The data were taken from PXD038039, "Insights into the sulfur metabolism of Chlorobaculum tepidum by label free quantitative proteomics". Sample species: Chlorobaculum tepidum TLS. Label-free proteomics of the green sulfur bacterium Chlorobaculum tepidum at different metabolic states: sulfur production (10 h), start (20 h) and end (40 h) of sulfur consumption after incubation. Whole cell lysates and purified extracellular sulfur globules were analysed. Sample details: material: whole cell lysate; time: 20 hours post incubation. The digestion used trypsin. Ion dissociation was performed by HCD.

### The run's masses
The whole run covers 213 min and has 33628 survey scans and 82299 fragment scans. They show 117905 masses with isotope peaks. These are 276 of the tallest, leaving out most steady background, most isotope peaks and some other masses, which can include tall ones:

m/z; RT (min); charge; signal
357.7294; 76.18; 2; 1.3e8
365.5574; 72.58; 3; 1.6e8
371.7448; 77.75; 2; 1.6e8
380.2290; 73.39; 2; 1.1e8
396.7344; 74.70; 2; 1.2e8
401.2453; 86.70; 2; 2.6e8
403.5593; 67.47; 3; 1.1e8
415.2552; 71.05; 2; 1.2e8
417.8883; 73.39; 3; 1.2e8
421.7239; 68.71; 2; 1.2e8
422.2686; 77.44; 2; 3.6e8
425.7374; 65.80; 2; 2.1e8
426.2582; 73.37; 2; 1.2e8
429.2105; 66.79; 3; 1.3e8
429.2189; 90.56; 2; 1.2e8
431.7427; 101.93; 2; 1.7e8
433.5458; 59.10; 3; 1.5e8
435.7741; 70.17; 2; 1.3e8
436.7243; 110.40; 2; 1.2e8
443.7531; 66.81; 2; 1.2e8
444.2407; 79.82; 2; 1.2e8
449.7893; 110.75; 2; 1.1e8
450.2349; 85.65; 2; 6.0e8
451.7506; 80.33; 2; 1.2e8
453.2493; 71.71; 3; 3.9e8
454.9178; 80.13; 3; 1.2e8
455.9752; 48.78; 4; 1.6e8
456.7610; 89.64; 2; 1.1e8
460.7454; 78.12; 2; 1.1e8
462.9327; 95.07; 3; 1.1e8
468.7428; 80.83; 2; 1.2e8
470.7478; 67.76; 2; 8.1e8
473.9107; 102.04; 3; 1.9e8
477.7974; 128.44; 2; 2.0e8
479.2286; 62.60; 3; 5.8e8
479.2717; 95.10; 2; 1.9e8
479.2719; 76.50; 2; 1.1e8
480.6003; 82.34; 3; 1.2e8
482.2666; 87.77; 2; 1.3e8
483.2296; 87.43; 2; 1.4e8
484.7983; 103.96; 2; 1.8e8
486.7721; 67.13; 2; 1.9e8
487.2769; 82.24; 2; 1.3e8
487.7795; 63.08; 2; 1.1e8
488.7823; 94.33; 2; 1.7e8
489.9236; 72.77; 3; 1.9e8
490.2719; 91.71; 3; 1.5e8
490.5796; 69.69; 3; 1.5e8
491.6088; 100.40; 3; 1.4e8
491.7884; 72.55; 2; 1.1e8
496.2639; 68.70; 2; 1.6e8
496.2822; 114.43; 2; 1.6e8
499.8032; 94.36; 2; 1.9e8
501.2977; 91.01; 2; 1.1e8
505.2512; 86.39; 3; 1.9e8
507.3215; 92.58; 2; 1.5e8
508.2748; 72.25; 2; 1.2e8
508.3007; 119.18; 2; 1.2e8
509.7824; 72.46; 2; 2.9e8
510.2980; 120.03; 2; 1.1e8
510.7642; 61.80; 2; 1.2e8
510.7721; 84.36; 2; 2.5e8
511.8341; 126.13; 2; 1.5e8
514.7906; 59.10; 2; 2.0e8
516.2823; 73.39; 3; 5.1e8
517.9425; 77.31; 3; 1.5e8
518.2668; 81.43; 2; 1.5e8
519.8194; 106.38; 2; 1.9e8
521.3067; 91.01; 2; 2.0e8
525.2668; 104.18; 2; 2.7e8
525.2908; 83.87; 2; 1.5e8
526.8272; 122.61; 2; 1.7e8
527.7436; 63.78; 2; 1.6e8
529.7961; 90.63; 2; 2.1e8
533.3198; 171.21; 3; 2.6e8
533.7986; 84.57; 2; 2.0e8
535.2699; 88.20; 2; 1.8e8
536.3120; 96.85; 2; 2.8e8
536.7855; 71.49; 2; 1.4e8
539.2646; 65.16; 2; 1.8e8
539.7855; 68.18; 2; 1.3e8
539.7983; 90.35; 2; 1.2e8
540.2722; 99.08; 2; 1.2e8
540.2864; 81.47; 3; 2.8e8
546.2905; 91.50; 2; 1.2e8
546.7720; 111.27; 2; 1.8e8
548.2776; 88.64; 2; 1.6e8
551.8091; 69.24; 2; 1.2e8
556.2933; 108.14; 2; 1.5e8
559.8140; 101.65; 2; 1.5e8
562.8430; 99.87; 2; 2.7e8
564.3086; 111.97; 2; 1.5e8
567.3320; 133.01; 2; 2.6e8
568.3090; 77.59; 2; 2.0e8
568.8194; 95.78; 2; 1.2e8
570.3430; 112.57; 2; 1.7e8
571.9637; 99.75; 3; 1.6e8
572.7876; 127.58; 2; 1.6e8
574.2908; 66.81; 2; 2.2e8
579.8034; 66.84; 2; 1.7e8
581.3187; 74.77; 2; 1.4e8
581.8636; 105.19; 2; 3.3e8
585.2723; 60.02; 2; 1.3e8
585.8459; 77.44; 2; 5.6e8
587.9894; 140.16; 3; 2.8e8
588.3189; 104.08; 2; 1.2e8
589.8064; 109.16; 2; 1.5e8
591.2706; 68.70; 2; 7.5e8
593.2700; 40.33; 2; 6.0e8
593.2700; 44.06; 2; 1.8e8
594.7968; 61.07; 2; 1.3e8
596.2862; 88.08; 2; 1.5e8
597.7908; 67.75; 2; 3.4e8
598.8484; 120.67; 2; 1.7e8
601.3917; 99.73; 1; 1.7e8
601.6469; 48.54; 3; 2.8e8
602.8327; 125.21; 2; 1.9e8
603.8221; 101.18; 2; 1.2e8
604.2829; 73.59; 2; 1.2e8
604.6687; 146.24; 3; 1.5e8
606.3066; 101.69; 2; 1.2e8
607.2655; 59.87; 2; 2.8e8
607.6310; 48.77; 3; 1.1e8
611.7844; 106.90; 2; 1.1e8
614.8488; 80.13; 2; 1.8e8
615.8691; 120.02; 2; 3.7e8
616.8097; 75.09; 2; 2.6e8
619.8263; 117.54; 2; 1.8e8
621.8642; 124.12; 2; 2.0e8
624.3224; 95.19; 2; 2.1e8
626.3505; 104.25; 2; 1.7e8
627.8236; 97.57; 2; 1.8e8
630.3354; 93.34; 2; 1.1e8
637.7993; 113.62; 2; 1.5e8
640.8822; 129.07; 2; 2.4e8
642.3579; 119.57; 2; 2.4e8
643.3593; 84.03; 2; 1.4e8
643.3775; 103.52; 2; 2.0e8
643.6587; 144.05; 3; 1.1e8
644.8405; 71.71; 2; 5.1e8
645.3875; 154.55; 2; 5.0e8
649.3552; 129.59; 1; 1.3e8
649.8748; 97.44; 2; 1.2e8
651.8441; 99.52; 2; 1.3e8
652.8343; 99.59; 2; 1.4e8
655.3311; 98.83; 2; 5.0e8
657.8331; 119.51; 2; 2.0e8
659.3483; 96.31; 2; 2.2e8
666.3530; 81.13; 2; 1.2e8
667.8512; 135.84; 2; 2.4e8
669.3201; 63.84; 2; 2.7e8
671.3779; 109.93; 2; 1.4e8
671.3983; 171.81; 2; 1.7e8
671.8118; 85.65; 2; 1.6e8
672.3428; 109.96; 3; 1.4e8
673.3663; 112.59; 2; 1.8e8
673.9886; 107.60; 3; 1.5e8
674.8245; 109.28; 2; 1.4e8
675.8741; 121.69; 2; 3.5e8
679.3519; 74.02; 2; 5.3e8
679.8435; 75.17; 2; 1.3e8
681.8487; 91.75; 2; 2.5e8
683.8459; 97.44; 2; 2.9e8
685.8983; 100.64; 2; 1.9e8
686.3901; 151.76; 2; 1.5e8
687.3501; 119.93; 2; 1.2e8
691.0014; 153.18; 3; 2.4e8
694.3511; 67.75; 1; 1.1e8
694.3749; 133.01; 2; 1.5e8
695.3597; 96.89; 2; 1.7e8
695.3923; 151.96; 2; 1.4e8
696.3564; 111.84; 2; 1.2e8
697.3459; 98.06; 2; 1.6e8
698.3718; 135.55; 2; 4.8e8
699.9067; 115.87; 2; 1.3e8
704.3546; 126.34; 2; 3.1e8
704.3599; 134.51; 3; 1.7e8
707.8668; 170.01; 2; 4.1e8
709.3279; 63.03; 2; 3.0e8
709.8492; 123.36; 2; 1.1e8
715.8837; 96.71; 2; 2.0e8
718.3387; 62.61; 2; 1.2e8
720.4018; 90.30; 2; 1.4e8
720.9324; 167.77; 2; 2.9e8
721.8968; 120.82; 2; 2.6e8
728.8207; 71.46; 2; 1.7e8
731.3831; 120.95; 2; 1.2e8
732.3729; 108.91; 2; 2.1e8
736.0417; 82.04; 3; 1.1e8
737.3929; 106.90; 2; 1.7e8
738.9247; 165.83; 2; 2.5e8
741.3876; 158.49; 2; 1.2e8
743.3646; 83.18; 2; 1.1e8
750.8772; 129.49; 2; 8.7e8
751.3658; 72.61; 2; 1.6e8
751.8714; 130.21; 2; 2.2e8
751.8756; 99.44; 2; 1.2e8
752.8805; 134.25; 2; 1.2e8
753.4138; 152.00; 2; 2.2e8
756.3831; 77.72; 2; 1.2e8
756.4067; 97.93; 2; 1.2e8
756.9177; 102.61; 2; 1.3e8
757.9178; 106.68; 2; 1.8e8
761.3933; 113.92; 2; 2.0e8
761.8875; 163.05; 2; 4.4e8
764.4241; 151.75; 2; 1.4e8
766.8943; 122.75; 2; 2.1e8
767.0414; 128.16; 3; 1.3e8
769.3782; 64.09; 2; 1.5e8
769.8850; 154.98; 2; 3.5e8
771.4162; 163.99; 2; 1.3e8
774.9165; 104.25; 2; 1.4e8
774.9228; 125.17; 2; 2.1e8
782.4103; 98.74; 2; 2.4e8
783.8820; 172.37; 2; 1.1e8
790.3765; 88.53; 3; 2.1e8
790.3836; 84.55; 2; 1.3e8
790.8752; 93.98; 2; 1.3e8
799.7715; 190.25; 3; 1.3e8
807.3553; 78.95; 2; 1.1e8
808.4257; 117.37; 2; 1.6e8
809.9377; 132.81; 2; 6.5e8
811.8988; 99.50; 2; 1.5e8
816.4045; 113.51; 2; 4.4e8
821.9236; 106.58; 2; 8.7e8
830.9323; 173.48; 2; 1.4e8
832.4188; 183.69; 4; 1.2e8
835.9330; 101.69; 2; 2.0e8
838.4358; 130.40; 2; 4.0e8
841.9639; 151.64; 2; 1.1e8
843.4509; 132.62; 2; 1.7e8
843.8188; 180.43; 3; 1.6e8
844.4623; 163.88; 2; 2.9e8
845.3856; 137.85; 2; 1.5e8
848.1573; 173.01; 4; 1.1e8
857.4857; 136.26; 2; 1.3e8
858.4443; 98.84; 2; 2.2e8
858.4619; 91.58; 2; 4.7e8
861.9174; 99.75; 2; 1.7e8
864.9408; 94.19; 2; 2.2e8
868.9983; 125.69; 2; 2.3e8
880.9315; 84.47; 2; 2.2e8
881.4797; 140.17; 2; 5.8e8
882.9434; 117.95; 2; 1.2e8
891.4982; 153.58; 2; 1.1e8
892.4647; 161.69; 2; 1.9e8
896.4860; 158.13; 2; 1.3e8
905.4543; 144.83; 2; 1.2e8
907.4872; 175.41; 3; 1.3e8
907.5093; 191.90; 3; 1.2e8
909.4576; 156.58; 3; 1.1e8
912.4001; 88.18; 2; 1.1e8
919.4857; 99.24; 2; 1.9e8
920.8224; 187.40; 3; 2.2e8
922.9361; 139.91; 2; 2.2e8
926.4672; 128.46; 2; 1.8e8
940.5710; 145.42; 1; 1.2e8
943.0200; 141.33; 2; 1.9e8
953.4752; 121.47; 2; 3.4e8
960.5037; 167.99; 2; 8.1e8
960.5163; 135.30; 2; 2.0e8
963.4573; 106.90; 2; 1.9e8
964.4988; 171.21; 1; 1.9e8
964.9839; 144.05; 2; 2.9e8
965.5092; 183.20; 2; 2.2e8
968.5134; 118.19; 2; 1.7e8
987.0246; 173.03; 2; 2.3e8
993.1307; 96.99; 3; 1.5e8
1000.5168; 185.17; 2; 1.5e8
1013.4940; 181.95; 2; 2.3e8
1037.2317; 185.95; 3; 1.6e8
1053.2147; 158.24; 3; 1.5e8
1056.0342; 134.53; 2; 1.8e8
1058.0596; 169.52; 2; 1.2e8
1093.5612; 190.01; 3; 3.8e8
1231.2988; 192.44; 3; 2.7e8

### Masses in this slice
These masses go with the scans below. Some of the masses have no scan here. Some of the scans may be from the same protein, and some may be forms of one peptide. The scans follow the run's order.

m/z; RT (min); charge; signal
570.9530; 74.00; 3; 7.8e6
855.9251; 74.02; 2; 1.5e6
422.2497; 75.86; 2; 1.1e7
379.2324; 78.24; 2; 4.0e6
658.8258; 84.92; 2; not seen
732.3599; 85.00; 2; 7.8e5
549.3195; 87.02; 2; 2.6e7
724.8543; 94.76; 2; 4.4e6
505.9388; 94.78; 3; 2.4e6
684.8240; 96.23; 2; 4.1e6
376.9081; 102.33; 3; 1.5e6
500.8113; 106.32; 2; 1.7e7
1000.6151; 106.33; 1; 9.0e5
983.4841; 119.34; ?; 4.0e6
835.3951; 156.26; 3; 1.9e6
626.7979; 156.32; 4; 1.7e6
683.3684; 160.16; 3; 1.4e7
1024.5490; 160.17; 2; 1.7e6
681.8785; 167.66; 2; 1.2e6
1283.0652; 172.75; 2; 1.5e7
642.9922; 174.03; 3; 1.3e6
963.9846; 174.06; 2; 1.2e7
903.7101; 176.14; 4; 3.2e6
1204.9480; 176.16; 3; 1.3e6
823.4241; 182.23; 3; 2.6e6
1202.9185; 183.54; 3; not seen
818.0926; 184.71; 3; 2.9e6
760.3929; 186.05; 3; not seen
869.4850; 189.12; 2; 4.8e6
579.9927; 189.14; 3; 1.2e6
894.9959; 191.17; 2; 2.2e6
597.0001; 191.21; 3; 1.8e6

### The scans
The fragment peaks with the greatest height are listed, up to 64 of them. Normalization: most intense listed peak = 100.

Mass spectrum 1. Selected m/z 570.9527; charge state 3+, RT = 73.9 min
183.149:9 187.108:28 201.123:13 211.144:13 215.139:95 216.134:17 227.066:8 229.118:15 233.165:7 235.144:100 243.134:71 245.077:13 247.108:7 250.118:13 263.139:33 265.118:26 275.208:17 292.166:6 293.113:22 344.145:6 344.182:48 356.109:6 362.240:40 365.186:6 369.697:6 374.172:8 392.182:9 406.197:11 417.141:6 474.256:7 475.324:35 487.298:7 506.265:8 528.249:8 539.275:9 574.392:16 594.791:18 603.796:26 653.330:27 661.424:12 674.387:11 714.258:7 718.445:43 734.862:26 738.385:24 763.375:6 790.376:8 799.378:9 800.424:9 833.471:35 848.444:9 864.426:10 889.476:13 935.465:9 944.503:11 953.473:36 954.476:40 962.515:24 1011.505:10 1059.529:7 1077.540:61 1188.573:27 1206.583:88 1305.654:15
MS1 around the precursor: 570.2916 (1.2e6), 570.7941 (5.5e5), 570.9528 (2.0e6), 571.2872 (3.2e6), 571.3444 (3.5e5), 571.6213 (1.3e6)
Proposed peptide: IEYVEDEDGSVISKK (firm, 99%)
Protein: Isoleucine--tRNA ligase (ileS, Q8KFL5)
Identified fragments:
201.123 internal-IS
215.139 a2
216.134 internal-SK
227.066 internal-ED-H2O
229.118 internal-VE
235.144 internal-YV-CO
243.134 b2
245.077 internal-ED
263.139 internal-YV
265.118 internal-EY-CO
275.208 y2
293.113 internal-EY
344.145 internal-VED
362.240 y3
374.172 internal-EYV-H2O
392.182 internal-EYV
406.197 b3
475.324 y4
539.275 y10(2+)
574.392 y5
594.791 y11-H2O(2+)
603.796 y11(2+)
653.330 y12(2+)
661.424 y6
718.445 y7
734.862 y13(2+)
790.376 y14-H2O(2+)
799.378 y14(2+)
833.471 y8
944.503 y9-H2O
962.515 y9
1059.529 y10-H2O
1077.540 y10
1188.573 y11-H2O
1206.583 y11
1305.654 y12
Likely co-fragmented peptide: SVGGTPIYM[Oxidation]AK [z=2] - b2 187.108, y3 365.186, y4 528.249, y6 738.385, y9 953.473

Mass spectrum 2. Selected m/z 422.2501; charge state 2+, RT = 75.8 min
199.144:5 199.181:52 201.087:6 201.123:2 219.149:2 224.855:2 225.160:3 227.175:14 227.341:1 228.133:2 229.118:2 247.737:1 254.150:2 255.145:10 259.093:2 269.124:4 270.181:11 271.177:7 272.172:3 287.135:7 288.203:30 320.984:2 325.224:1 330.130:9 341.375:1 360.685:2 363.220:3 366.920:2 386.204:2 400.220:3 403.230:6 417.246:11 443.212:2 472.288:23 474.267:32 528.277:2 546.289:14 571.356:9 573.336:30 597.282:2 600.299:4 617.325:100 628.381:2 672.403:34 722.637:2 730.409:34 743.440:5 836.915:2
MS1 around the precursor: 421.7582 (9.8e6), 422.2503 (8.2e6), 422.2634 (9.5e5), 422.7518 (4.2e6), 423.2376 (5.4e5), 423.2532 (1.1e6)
Proposed peptide: LLAEEIR (firm, 99%)
Protein: Isoleucine--tRNA ligase (ileS, Q8KFL5)
Identified fragments:
199.181 a2
201.087 internal-AE
227.175 b2
259.093 internal-EE
271.177 y2-NH3
288.203 y2
330.130 internal-AEE
400.220 y3-NH3
417.246 y3
443.212 internal-LAEE
528.277 y4-H2O
546.289 y4
600.299 y5-NH3
617.325 y5
730.409 y6
Likely co-fragmented peptide: GIVVAVER [z=2] - b3 270.181, y3 403.230, y4 474.267, y5 573.336, y6 672.403

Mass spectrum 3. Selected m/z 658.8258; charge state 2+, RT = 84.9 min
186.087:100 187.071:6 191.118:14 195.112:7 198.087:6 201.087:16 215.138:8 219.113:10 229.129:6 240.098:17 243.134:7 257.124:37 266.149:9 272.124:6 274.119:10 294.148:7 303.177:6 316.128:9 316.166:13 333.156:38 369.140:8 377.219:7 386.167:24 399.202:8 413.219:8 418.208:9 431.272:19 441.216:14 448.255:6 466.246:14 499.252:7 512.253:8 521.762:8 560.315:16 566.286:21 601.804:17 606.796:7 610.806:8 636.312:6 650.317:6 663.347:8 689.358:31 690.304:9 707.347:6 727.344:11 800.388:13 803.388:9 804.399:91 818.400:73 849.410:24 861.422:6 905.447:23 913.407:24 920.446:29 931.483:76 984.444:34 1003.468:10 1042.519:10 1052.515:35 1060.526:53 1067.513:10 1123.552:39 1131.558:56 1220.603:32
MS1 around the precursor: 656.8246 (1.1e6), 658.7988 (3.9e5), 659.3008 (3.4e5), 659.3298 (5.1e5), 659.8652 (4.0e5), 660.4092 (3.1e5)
Proposed peptide: NAAEIEEEQRK (firm, 99%)
Protein: Isoleucine--tRNA ligase (ileS, Q8KFL5)
Identified fragments:
186.087 b2
201.087 internal-AE
215.138 internal-EI-CO
229.129 a3
240.098 b3-NH3
243.134 internal-EI
257.124 b3
272.124 internal-AAE
369.140 b4-NH3
386.167 b4
431.272 y3
466.246 y7(2+)
499.252 b5
521.762 y8-H2O(2+)
560.315 y4
566.286 y9(2+)
601.804 y10(2+)
650.317 prec-NH3(2+)
689.358 y5
800.388 y6-H2O
818.400 y6
931.483 y7
1042.519 y8-H2O
1060.526 y8
1131.558 y9

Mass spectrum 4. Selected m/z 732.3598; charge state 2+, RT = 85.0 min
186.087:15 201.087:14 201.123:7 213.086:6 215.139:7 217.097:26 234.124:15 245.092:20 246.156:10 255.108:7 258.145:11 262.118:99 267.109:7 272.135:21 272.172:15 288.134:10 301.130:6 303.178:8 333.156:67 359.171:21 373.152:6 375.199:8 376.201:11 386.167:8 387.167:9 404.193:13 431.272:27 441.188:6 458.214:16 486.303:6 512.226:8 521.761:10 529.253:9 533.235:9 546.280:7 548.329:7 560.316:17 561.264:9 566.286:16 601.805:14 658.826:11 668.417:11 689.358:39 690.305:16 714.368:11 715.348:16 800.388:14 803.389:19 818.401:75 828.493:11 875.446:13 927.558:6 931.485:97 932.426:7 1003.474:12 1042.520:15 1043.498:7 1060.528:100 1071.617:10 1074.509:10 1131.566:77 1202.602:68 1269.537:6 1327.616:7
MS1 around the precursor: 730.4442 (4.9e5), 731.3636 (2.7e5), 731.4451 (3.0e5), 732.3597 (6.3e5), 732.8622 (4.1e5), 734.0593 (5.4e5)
Relative to scan 3, this peptide measures about 147.07 Da heavier. Shared peaks include that scan's y4, y5, y6, y7, y8, y9, y9(2+) and y10(2+). Shifted by that mass: scan 3's b2 to 333.156 (b3 here), b3 to 404.193 (b4 here), b4 to 533.235 (b5 here).
Proposed peptide: FNAAEIEEEQRK (firm, 99%)
Protein: Isoleucine--tRNA ligase (ileS, Q8KFL5)
Identified fragments:
186.087 internal-NA
201.087 internal-AE
234.124 a2
245.092 b2-NH3
262.118 b2
333.156 b3
376.201 a4
386.167 internal-NAAE
387.167 b4-NH3
404.193 b4
431.272 y3
521.761 y8-H2O(2+)
533.235 b5
560.316 y4
566.286 y9(2+)
601.805 y10(2+)
658.826 y11(2+)
689.358 y5
800.388 y6-H2O
818.401 y6
931.485 y7
1042.520 y8-H2O
1043.498 y8-NH3
1060.528 y8
1131.566 y9
1202.602 y10

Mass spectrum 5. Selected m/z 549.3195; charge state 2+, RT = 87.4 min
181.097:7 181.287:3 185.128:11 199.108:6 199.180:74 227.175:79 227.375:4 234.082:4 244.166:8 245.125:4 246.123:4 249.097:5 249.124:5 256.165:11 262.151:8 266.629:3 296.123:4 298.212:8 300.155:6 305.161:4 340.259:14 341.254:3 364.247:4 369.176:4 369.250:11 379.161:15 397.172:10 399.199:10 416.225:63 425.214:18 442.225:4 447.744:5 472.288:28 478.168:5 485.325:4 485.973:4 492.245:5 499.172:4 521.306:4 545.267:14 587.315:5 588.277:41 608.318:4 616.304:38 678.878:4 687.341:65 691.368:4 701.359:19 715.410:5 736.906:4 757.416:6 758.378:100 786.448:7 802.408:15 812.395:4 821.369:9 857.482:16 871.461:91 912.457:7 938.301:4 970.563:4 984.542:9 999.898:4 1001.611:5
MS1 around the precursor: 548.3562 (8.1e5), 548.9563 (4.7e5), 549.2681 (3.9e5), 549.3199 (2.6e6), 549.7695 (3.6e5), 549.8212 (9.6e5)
Proposed peptide: ILLAAAEPGSR (firm, 99%)
Protein: Isoleucine--tRNA ligase (ileS, Q8KFL5)
Identified fragments:
185.128 internal-LA
199.180 a2
227.175 b2
245.125 y2-NH3
256.165 internal-LAA
262.151 y2
298.212 internal-LLA
340.259 b3
369.176 internal-AAEP
369.250 internal-LLAA
399.199 y4-NH3
416.225 y4
545.267 y5
616.304 y6
687.341 y7
758.378 y8
871.461 y9
984.542 y10

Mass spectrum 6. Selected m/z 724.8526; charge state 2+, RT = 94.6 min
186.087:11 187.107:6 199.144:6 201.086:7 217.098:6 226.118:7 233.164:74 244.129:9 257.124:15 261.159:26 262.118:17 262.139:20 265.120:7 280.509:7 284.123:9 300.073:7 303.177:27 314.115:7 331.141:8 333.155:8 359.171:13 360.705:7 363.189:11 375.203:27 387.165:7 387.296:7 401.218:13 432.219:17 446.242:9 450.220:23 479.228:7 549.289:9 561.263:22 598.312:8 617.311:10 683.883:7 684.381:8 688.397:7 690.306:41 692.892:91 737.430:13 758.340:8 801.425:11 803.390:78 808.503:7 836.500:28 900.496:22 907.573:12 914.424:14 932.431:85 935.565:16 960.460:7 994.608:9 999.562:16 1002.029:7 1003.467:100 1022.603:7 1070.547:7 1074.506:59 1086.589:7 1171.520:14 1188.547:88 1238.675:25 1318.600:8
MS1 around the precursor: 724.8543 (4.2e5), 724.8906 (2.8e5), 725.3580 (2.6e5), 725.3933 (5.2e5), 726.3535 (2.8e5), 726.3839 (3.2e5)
Proposed peptide: LFNAAEIEEEQR (firm, 99%)
Protein: Isoleucine--tRNA ligase (ileS, Q8KFL5)
Identified fragments:
186.087 internal-NA
201.086 internal-AE
233.164 a2
257.124 internal-NAA
261.159 b2
262.118 internal-FN
303.177 y2
333.155 internal-FNA
375.203 b3
432.219 y3
446.242 b4
561.263 y4
690.306 y5
803.390 y6
914.424 y7-H2O
932.431 y7
1003.467 y8
1074.506 y9
1171.520 y10-NH3
1188.547 y10
1318.600 y11-NH3

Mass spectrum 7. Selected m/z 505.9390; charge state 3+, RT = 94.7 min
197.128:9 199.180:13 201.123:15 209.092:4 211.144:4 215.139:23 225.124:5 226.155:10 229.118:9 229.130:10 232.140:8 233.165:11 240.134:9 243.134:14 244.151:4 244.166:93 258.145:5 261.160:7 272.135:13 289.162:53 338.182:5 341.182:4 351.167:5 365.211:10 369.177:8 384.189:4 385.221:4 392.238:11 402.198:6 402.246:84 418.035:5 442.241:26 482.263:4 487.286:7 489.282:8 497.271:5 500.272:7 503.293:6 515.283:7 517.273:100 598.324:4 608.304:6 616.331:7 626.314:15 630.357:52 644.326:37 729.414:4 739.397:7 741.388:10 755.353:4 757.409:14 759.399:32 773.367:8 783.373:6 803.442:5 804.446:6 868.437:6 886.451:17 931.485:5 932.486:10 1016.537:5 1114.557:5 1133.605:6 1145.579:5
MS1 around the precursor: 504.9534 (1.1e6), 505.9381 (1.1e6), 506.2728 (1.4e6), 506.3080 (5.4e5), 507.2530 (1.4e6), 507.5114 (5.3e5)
Proposed peptide: LEKEGSIEIDLGGR (firm, 99%)
Protein: Isoleucine--tRNA ligase (ileS, Q8KFL5)
Identified fragments:
201.123 internal-SI
215.139 a2
225.124 b2-H2O
229.118 internal-ID
232.140 y2
240.134 internal-EK-H2O
243.134 b2
258.145 internal-EK
272.135 y3-NH3
289.162 y3
385.221 y4-NH3
402.198 internal-KEGS
402.246 y4
482.263 b4-H2O
500.272 b4
517.273 y5
616.331 a6
626.314 b6-H2O
630.357 y6
644.326 b6
729.414 a7
739.397 b7-H2O
741.388 y7-H2O
757.409 b7
759.399 y7
868.437 b8-H2O
886.451 b8
1016.537 y10
1114.557 b10
1145.579 y11

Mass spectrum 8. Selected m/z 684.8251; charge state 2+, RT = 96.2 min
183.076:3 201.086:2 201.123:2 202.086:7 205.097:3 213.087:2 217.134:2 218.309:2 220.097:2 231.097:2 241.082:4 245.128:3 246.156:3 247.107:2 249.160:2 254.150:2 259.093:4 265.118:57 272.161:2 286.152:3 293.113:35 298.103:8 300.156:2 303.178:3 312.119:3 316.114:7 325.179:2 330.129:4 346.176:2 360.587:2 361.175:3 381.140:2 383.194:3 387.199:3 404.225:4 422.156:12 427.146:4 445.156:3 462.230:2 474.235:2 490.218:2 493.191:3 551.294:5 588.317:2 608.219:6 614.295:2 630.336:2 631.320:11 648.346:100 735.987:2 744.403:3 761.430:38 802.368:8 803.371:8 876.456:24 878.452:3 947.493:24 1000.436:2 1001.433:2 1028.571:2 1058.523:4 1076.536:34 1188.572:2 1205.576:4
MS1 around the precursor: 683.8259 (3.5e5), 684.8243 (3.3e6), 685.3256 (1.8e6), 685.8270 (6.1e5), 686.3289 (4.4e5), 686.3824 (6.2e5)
Proposed peptide: YEEADIPFTQR (firm, 99%)
Protein: Isoleucine--tRNA ligase (ileS, Q8KFL5)
Identified fragments:
183.076 internal-EA-H2O
201.086 internal-EA
217.134 internal-PF-CO
231.097 internal-EE-CO
241.082 internal-EE-H2O
245.128 internal-PF
259.093 internal-EE
265.118 a2
286.152 y2-NH3
293.113 b2
298.103 internal-EAD-H2O
300.156 internal-ADI
303.178 y2
312.119 internal-EEA-H2O
316.114 internal-EAD
330.129 internal-EEA
346.176 internal-PFT
387.199 y3-NH3
404.225 y3
422.156 b3
445.156 internal-EEAD
474.235 internal-PFTQ
493.191 b4
551.294 y4
608.219 b5
630.336 y5-H2O
631.320 y5-NH3
648.346 y5
744.403 y6-NH3
761.430 y6
876.456 y7
947.493 y8
1058.523 y9-H2O
1076.536 y9
1205.576 y10

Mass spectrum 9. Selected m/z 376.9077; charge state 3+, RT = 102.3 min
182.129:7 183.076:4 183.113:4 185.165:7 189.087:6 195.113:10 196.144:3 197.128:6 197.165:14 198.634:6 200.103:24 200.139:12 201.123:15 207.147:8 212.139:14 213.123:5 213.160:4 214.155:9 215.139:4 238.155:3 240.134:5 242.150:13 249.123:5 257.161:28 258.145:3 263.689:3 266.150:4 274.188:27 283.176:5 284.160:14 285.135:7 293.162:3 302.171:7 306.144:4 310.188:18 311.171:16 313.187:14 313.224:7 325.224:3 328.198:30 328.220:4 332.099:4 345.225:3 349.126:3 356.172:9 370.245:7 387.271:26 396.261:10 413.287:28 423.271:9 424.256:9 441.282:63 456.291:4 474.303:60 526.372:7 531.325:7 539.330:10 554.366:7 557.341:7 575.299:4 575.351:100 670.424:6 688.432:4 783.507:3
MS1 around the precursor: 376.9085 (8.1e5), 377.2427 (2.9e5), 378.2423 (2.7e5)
Proposed peptide: KAQIITSLVR (firm, 99%)
Protein: Isoleucine--tRNA ligase (ileS, Q8KFL5)
Identified fragments:
182.129 b2-H2O
183.113 b2-NH3
185.165 internal-LV-CO
189.087 internal-TS
197.128 internal-IT-H2O
200.103 internal-AQ
200.139 b2
201.123 internal-SL
212.139 b4-H2O(2+)
213.160 internal-LV
214.155 internal-QI-CO
215.139 internal-IT
242.150 internal-QI
257.161 y2-NH3
274.188 y2
284.160 internal-ITS-H2O
302.171 internal-ITS
310.188 b3-H2O
311.171 b3-NH3
313.187 internal-AQI
328.198 b3
328.220 internal-IIT
370.245 y3-NH3
387.271 y3
413.287 a4
423.271 b4-H2O
424.256 b4-NH3
441.282 b4
456.291 y4-H2O
474.303 y4
526.372 a5
554.366 b5
557.341 y5-H2O
575.351 y5
670.424 y6-H2O
688.432 y6
783.507 y7-H2O

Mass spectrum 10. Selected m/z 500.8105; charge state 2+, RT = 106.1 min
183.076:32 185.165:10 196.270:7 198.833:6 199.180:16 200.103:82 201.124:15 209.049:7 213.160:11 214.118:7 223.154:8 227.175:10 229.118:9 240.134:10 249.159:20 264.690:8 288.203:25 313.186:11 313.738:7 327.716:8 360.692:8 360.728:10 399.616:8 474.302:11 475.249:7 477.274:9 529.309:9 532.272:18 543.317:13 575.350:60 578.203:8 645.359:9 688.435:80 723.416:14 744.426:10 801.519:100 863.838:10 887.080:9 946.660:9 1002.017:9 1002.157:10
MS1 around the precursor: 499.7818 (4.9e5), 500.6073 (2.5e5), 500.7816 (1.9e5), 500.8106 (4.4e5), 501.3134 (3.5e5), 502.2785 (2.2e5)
Against scan 9, the neutral mass is about 128.09 Da lighter. The peaks in common include scan 9's y4, y5 and y6. Shifted by that mass: that scan's b3 to 200.103 (b2 here), b4 to 313.186 (b3 here).
Proposed peptide: AQIITSLVR (firm, 99%)
Protein: Isoleucine--tRNA ligase (ileS, Q8KFL5)
Identified fragments:
183.076 b2-NH3
185.165 internal-LV-CO
199.180 internal-II-CO
200.103 b2
201.124 internal-SL
213.160 internal-LV
227.175 internal-II
313.186 b3
474.302 y4
575.350 y5
688.435 y6
801.519 y7

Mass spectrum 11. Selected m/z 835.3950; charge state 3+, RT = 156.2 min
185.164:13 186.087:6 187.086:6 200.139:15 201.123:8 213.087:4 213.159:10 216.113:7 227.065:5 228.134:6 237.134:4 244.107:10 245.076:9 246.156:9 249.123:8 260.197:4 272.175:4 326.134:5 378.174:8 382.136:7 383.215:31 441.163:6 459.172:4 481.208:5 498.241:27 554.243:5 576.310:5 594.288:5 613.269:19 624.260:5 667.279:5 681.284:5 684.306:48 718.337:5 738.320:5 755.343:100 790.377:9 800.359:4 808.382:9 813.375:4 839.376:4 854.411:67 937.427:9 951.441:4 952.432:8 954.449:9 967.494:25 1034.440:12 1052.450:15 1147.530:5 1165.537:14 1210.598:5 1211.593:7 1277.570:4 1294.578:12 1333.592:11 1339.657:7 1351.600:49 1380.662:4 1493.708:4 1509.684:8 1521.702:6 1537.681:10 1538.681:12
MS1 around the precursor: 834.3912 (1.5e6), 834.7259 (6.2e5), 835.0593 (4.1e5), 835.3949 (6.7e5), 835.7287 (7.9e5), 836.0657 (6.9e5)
Proposed peptide: EDVDIVHEDIEGWLVAADDAHR (firm, 99%)
Protein: Isoleucine--tRNA ligase (ileS, Q8KFL5)
Identified fragments:
185.164 internal-IV-CO
213.159 internal-IV
216.113 internal-GW-CO
227.065 b2-H2O
237.134 internal-VH
244.107 internal-GW
245.076 b2
326.134 b3-H2O
378.174 y7(2+)
382.136 internal-HED
383.215 y3
441.163 b4-H2O
459.172 b4
498.241 y4
554.243 b5-H2O
613.269 y5
667.279 y6-NH3
684.306 y6
738.320 y7-NH3
755.343 y7
790.377 b7-H2O
808.382 b7
854.411 y8
937.427 b8
967.494 y9
1034.440 b9-H2O
1052.450 b9
1147.530 b10-H2O
1165.537 b10
1210.598 y11
1211.593 y11 isotope
1294.578 b11
1333.592 b12-H2O
1351.600 b12
1509.684 a13
1537.681 b13
1538.681 b13 isotope

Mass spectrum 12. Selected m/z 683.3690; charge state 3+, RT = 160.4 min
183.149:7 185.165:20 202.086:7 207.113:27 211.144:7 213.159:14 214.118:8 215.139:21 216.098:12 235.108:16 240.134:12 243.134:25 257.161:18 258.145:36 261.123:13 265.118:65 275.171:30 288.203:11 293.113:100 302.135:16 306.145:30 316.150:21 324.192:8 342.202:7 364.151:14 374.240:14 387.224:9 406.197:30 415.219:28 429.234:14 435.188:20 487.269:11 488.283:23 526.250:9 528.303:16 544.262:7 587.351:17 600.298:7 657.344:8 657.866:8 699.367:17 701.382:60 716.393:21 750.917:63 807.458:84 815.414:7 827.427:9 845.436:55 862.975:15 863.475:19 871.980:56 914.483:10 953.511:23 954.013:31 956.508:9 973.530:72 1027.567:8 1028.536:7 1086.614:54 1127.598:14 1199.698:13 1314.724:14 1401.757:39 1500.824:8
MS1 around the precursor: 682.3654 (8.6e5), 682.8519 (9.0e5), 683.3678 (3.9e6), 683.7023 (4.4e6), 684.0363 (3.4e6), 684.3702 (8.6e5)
Proposed peptide: AAYELVSDIIKEEVNVQK (firm, 99%)
Protein: Isoleucine--tRNA ligase (ileS, Q8KFL5)
Identified fragments:
185.165 internal-LV-CO
207.113 internal-AY-CO
213.159 internal-LV
214.118 internal-VN
215.139 internal-EL-CO
235.108 internal-AY
243.134 internal-EL
257.161 y2-H2O
258.145 y2-NH3
265.118 internal-YE-CO
275.171 y2
293.113 internal-YE
302.135 internal-VSD
306.145 b3
316.150 internal-SDI
324.192 internal-ELV-H2O
342.202 internal-ELV
364.151 internal-AYE
374.240 y3
406.197 internal-YEL
415.219 internal-LVSD
429.234 internal-ELVS
435.188 b4
487.269 y8(2+)
488.283 y4
587.351 y5
657.866 y11(2+)
699.367 y6-NH3
701.382 y12(2+)
716.393 y6
750.917 y13(2+)
807.458 y14(2+)
827.427 y7-H2O
845.436 y7
862.975 y15-H2O(2+)
863.475 y15-H2O(2+) isotope
871.980 y15(2+)
953.511 y16(2+)
954.013 y16(2+) isotope
956.508 y8-NH3
973.530 y8
1086.614 y9
1199.698 y10
1314.724 y11
1401.757 y12
1500.824 y13

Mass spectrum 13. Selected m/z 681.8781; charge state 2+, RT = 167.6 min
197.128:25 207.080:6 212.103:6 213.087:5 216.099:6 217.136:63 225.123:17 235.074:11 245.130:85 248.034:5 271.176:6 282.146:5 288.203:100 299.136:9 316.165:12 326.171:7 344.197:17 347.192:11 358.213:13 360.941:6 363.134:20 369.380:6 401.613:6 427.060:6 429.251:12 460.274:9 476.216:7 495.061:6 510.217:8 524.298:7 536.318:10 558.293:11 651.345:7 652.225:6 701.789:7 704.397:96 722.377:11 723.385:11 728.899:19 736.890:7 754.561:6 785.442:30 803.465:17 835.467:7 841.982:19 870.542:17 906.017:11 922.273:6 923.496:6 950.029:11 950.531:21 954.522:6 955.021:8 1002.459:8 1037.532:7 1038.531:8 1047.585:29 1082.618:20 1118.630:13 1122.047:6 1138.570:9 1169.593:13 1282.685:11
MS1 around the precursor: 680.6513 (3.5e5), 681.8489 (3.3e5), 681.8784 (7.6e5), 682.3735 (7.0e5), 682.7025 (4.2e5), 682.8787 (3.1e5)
Proposed peptide: LMAPFVPFIAEK (firm, 99%)
Protein: Isoleucine--tRNA ligase (ileS, Q8KFL5)
Identified fragments:
197.128 internal-VP
217.136 a2
245.130 b2
316.165 b3
344.197 internal-PFV
347.192 y3
358.213 internal-PFI
429.251 internal-PFIA
460.274 y4
524.298 y9(2+)
558.293 internal-PFIAE
704.397 y6
785.442 y7-H2O
803.465 y7
950.531 y8
1047.585 y9
1118.630 y10
Likely co-fragmented peptide: M[Oxidation]SQLLSMRPDLQILDIR [z=3] - b2 235.074, y2 288.203, b3 363.134, b4 476.216, y7 870.542, y9 1082.618

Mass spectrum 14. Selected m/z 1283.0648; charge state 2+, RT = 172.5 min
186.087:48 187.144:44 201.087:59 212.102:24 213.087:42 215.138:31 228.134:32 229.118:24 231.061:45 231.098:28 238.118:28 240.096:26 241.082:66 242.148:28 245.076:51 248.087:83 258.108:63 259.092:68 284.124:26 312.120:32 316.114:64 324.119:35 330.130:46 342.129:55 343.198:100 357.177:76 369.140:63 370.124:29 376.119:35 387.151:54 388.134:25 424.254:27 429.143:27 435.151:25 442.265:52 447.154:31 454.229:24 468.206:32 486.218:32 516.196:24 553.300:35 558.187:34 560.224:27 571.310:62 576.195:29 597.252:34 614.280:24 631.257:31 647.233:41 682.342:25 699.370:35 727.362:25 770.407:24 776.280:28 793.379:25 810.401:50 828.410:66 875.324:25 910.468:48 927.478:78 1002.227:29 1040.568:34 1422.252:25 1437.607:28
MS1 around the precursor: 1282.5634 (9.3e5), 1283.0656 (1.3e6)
Proposed peptide: no confident match

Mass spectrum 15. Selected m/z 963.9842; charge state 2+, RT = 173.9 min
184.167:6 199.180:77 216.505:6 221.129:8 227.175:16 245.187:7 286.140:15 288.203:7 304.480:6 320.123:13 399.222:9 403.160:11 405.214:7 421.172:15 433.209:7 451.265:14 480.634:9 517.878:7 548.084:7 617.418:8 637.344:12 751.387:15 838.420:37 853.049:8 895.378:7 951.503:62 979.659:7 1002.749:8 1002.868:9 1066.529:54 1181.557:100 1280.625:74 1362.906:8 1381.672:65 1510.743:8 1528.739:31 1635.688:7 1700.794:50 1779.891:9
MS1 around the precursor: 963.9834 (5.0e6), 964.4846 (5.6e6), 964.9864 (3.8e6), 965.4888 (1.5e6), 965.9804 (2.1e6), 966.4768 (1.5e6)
Proposed peptide: LIGDFTVDDLSNWYIR (firm, 99%)
Protein: Isoleucine--tRNA ligase (ileS, Q8KFL5)
Identified fragments:
199.180 a2
227.175 b2
286.140 internal-IGD
288.203 y2
320.123 internal-GDF
399.222 b4
421.172 internal-GDFT
433.209 internal-IGDF
451.265 y3
637.344 y4
751.387 y5
838.420 y6
951.503 y7
1066.529 y8
1181.557 y9
1280.625 y10
1381.672 y11
1510.743 y12-H2O
1528.739 y12
1700.794 y14

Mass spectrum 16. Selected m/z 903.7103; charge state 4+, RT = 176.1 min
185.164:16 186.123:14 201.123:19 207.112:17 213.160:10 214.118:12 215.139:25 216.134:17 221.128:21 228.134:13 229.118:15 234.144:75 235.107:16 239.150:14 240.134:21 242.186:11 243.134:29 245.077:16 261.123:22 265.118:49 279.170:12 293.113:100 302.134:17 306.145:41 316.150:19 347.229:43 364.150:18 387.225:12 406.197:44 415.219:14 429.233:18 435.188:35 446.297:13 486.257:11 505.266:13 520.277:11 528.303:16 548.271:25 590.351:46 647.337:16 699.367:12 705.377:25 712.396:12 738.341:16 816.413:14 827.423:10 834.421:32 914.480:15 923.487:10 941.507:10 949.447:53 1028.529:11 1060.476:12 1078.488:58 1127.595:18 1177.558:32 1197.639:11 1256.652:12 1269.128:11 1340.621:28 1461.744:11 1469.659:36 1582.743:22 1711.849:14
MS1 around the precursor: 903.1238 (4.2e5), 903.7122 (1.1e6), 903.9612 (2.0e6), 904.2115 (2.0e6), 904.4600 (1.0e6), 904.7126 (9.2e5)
Against scan 12, the neutral mass is about 1563.73 Da heavier. Shared peaks include that scan's b3 and b4. Moved by the same mass, divided by the ion's charge: scan 12's y8(2+) to 1269.128 (y22(2+) here).
Proposed peptide: AAYELVSDIIKEEVNVQKIEYVEDEDGSVISK (firm, 99%)
Protein: Isoleucine--tRNA ligase (ileS, Q8KFL5)
Identified fragments:
185.164 internal-LV-CO
186.123 internal-VN-CO
201.123 internal-IS
207.112 internal-AY-CO
213.160 internal-LV
214.118 internal-VN
215.139 y4-NH3(2+)
216.134 y2-H2O
228.134 internal-VQ
229.118 internal-DI
234.144 y2
235.107 internal-AY
242.186 internal-IK
243.134 internal-EL
245.077 internal-ED
265.118 internal-YE-CO
293.113 internal-YE
302.134 internal-VSD
306.145 b3
316.150 internal-SDI
347.229 y3
364.150 internal-AYE
387.225 internal-SVIS
406.197 internal-YEL
415.219 internal-LVSD
429.233 internal-ELVS
435.188 b4
446.297 y4
486.257 internal-KEEV
505.266 internal-YELV
520.277 a5
548.271 b5
590.351 y6
647.337 b6
705.377 y7
816.413 y8-H2O
827.423 y29(4+)
834.421 y8
949.447 y9
1060.476 y10-H2O
1078.488 y10
1127.595 b20-H2O(2+)
1177.558 y11
1269.128 y22(2+)
1340.621 y12
1461.744 b13
1469.659 y13
1582.743 y14

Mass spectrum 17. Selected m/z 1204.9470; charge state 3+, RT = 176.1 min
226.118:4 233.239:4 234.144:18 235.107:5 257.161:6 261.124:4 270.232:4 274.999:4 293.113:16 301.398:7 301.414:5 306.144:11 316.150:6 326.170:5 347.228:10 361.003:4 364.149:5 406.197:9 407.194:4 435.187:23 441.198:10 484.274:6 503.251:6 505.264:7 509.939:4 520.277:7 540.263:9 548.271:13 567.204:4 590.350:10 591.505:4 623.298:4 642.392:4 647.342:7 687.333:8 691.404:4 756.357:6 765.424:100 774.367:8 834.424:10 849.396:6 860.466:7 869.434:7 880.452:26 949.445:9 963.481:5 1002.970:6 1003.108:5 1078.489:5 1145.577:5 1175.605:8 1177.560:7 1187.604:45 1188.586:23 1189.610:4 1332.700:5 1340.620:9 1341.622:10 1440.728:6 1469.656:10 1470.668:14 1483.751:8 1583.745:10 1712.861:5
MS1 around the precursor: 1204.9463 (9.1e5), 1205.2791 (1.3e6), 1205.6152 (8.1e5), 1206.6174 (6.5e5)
Proposed peptide: AAYELVSDIIKEEVNVQKIEYVEDEDGSVISK isolated at M+1 (good, 90%) or AAYELVSDIIKEEVN[Deamidated]VQKIEYVEDEDGSVISK (speculative, 5%)
The 1 Da shift has two readings: isotope or deamidation.
Protein: Isoleucine--tRNA ligase (ileS, Q8KFL5)
Identified fragments (top candidate):
234.144 y2
306.144 b3
316.150 internal-SDI
347.228 y3
364.149 internal-AYE
406.197 internal-YEL
407.194 a4
435.187 b4
505.264 internal-YELV
520.277 a5
548.271 b5
590.350 y6
647.342 b6
834.424 y8
849.396 b8
949.445 y9
1078.489 y10
1177.560 y11
1332.700 b12
1340.620 y12
1341.622 y12 isotope
1469.656 y13
1470.668 y13 isotope

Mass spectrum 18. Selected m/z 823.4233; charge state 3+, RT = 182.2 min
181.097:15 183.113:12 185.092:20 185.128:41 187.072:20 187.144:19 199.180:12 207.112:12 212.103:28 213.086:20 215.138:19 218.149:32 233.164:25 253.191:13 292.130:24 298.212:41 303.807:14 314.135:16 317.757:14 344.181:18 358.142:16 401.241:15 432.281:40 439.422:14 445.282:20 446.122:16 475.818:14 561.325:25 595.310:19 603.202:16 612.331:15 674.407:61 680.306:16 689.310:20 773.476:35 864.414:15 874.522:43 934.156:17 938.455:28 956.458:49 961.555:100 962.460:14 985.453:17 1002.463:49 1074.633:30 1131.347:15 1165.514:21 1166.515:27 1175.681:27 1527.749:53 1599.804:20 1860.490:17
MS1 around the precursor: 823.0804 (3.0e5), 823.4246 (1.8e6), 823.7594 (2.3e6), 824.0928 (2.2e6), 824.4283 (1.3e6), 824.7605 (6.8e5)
Proposed peptide: GEM[Oxidation]GPDKLSAYQTLSTVLETLAK (firm, 99%)
Protein: Isoleucine--tRNA ligase (ileS, Q8KFL5)
Identified fragments:
187.072 b2
218.149 y2
344.181 internal-LET
401.241 internal-LSTV
432.281 y4
561.325 y5
603.202 b6
612.331 internal-PDKLSA
674.407 y6
689.310 b13-NH3(2+)
773.476 y7
874.522 y8
938.455 b10-CH4SO
961.555 y9
1002.463 b10
1074.633 y10
1165.514 b11
1166.515 b11 isotope
1175.681 y11

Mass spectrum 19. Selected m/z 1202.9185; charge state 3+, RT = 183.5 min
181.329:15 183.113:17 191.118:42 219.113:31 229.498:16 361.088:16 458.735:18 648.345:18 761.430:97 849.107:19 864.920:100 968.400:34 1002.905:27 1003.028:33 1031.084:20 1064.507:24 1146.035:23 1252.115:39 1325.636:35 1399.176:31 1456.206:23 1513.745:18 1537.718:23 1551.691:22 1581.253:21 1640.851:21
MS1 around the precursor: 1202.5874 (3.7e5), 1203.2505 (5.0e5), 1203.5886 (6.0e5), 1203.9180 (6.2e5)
Proposed peptide: AFINSYNFFVLYANVDGFRYEEADIPFTQR (good, 90%)
Protein: Isoleucine--tRNA ligase (ileS, Q8KFL5)
Identified fragments:
191.118 a2
219.113 b2
648.345 y5
761.430 y6
864.920 y14(2+)
1064.507 y18(2+)
1146.035 y19(2+)
1252.115 y21(2+)
1399.176 y23(2+)
1456.206 y24(2+)
1581.253 y26(2+)

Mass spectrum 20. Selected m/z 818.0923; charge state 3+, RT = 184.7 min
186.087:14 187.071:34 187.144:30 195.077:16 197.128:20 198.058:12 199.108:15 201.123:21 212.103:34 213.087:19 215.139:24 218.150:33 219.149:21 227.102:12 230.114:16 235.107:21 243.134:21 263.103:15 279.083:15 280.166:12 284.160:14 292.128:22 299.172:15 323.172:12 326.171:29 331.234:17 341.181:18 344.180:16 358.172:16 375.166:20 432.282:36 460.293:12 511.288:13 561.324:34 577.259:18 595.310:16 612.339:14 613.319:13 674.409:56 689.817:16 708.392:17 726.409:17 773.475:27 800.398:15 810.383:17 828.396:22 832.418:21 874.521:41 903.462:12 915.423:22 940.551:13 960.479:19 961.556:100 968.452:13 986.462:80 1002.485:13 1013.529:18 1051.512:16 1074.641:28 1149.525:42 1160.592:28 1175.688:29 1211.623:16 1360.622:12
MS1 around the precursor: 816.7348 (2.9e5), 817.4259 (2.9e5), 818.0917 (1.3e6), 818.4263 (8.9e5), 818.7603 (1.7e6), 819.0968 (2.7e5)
Against scan 18, the neutral mass is about 15.99 Da lighter. Recurring here: that scan's y4, y5, y6, y7, y8, y9, y10 and y11. Shifted by that mass: that scan's b10 to 986.462, b11 to 1149.525.
Proposed peptide: GEMGPDKLSAYQTLSTVLETLAK (firm, 99%)
Protein: Isoleucine--tRNA ligase (ileS, Q8KFL5)
Identified fragments:
187.071 b2
187.144 internal-TL-CO
197.128 internal-TL-H2O
201.123 y2-NH3
212.103 internal-QT-H2O
213.087 internal-PD
215.139 internal-TL
218.150 y2
230.114 internal-QT
235.107 internal-AY
243.134 internal-LE
292.128 internal-YQ
326.171 internal-LET-H2O
331.234 y3
341.181 internal-PDK
344.180 internal-LET
432.282 y4
561.324 y5
612.339 internal-PDKLSA
674.409 y6
689.817 b13(2+)
773.475 y7
800.398 a8
810.383 b8-H2O
828.396 b8
874.521 y8
915.423 b9
961.556 y9
968.452 b10-H2O
986.462 b10
1002.485 b19-NH3(2+)
1074.641 y10
1149.525 b11
1175.688 y11
1360.622 b13-H2O

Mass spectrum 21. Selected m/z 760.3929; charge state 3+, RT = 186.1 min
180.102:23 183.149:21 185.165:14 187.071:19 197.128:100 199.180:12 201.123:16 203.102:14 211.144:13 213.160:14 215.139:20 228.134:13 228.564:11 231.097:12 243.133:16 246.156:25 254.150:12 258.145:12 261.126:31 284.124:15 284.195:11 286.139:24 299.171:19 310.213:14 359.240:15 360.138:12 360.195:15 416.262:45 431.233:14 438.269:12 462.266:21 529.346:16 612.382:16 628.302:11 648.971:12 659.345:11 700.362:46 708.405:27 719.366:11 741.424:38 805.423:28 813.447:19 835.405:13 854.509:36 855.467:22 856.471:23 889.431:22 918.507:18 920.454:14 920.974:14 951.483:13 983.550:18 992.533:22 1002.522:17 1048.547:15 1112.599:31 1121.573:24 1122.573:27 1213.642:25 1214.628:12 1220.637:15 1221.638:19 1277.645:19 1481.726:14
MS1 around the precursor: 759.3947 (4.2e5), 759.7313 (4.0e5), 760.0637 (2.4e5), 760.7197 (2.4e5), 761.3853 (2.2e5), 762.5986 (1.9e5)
Proposed peptide: IM[Oxidation]VALDTEITEELEM[Oxidation]LGLAR (good, 90%)
Protein: Isoleucine--tRNA ligase (ileS, Q8KFL5)
Identified fragments:
197.128 b2-CH4SO
246.156 y2
261.126 b2
284.195 internal-VAL
359.240 y3
360.138 internal-TEE
360.195 b3
416.262 y4
431.233 b4
529.346 y5
612.382 y6-CH4SO
659.345 b6
741.424 y7-CH4SO
805.423 y7
854.509 y8-CH4SO
889.431 b8
918.507 y8
951.483 y17-H2O(2+)
983.550 y9-CH4SO
1002.522 b9
1112.599 y10-CH4SO
1213.642 y11-CH4SO
1277.645 y11

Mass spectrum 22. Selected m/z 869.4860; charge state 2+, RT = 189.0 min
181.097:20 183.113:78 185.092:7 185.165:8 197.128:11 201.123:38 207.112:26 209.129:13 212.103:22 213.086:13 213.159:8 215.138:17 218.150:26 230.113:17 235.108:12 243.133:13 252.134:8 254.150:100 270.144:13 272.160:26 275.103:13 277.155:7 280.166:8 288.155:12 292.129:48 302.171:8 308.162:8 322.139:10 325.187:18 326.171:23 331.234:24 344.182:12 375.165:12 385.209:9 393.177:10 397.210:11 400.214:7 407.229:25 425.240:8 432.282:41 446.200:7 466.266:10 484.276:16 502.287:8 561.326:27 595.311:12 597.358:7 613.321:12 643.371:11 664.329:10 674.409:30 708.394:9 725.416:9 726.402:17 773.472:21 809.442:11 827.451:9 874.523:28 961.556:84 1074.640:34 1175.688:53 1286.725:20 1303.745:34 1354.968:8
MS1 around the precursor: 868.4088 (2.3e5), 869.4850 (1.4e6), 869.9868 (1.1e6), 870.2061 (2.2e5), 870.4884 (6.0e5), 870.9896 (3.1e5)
Relative to scan 20, this peptide measures about 714.30 Da lighter. Shared peaks include scan 20's y4, y5, y6, y7, y8, y9, y10 and y11. Moved by the same mass: scan 20's b9 to 201.123 (b2 here), b10 to 272.160 (b3 here).
Proposed peptide: LSAYQTLSTVLETLAK (firm, 99%)
Protein: Isoleucine--tRNA ligase (ileS, Q8KFL5)
Identified fragments:
183.113 b2-H2O
185.165 internal-VL-CO
197.128 internal-TL-H2O
201.123 b2
207.112 internal-AY-CO
212.103 internal-QT-H2O
213.159 internal-VL
215.138 internal-TL
218.150 y2
230.113 internal-QT
235.108 internal-AY
243.133 internal-LE
254.150 b3-H2O
270.144 internal-STV-H2O
272.160 b3
288.155 internal-STV
292.129 internal-YQ
302.171 internal-TLS
322.139 internal-SAY
326.171 internal-LET-H2O
331.234 y3
344.182 internal-LET
375.165 internal-YQT-H2O
393.177 internal-YQT
432.282 y4
561.326 y5
643.371 y12-H2O(2+)
664.329 b6
674.409 y6
773.472 y7
874.523 y8
961.556 y9
1074.640 y10
1175.688 y11
1286.725 y12-NH3
1303.745 y12

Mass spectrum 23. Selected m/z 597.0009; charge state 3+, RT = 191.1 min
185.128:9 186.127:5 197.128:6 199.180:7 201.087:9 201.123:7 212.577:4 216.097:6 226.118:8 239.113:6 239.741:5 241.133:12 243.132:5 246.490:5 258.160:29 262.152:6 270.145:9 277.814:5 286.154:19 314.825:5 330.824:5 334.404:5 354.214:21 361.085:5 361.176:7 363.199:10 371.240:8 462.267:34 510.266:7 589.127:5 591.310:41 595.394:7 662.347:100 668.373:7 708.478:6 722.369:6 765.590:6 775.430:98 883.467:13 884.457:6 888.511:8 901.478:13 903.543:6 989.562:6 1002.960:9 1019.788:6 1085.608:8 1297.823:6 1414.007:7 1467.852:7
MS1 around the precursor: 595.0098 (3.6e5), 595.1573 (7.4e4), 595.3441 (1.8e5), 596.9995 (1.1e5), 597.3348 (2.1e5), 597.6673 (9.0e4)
Proposed peptide: WVLSSLNTLIAEVTSR (firm, 99%)
Protein: Isoleucine--tRNA ligase (ileS, Q8KFL5)
Identified fragments:
185.128 internal-IA
201.087 internal-AE
201.123 internal-LS
216.097 internal-NT
258.160 a2
262.152 y2
286.154 b2
363.199 y3
371.240 a3
462.267 y4
591.310 y5
662.347 y6
668.373 b6-H2O
775.430 y7
883.467 b8-H2O
884.457 b8-NH3
888.511 y8
901.478 b8
989.562 y9

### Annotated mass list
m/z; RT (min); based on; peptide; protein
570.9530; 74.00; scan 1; IEYVEDEDGSVISKK; ileS
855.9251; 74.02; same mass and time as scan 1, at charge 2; IEYVEDEDGSVISKK; ileS
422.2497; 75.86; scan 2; LLAEEIR; ileS
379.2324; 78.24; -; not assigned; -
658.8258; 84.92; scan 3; NAAEIEEEQRK; ileS
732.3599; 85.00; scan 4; FNAAEIEEEQRK; ileS
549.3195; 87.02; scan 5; ILLAAAEPGSR; ileS
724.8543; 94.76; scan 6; LFNAAEIEEEQR; ileS
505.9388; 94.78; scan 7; LEKEGSIEIDLGGR; ileS
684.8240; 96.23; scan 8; YEEADIPFTQR; ileS
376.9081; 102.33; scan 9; KAQIITSLVR; ileS
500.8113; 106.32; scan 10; AQIITSLVR; ileS
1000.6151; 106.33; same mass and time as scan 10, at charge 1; AQIITSLVR; ileS
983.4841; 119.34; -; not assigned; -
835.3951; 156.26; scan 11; EDVDIVHEDIEGWLVAADDAHR; ileS
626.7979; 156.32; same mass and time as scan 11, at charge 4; EDVDIVHEDIEGWLVAADDAHR; ileS
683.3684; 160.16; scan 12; AAYELVSDIIKEEVNVQK; ileS
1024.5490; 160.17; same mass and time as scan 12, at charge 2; AAYELVSDIIKEEVNVQK; ileS
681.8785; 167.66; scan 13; LMAPFVPFIAEK; ileS
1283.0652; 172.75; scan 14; not assigned; -
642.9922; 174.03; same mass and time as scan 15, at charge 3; LIGDFTVDDLSNWYIR; ileS
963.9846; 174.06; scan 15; LIGDFTVDDLSNWYIR; ileS
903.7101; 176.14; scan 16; AAYELVSDIIKEEVNVQKIEYVEDEDGSVISK; ileS
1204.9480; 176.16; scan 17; AAYELVSDIIKEEVNVQKIEYVEDEDGSVISK isolated at M+1; ileS
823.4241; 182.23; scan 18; GEM[Oxidation]GPDKLSAYQTLSTVLETLAK; ileS
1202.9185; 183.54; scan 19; AFINSYNFFVLYANVDGFRYEEADIPFTQR; ileS
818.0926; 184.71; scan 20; GEMGPDKLSAYQTLSTVLETLAK; ileS
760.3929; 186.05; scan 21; IM[Oxidation]VALDTEITEELEM[Oxidation]LGLAR; ileS
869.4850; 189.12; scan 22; LSAYQTLSTVLETLAK; ileS
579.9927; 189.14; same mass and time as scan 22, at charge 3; LSAYQTLSTVLETLAK; ileS
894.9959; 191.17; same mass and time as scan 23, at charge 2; WVLSSLNTLIAEVTSR; ileS
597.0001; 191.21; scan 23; WVLSSLNTLIAEVTSR; ileS

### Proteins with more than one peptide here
- Scans 1, 2, 3, 4, 5, 6, 7, 8, 9, 10, 11, 12, 13, 15, 16, 17, 18, 19, 20, 21, 22 and 23: 20 peptides of Isoleucine--tRNA ligase (ileS, Q8KFL5). These scans cover residues 662-674, 678-707, 713-728, 740-755, 764-798, 838-847, 864-907, 925-931, 941-954 and 961-1002 of its 1084 residues.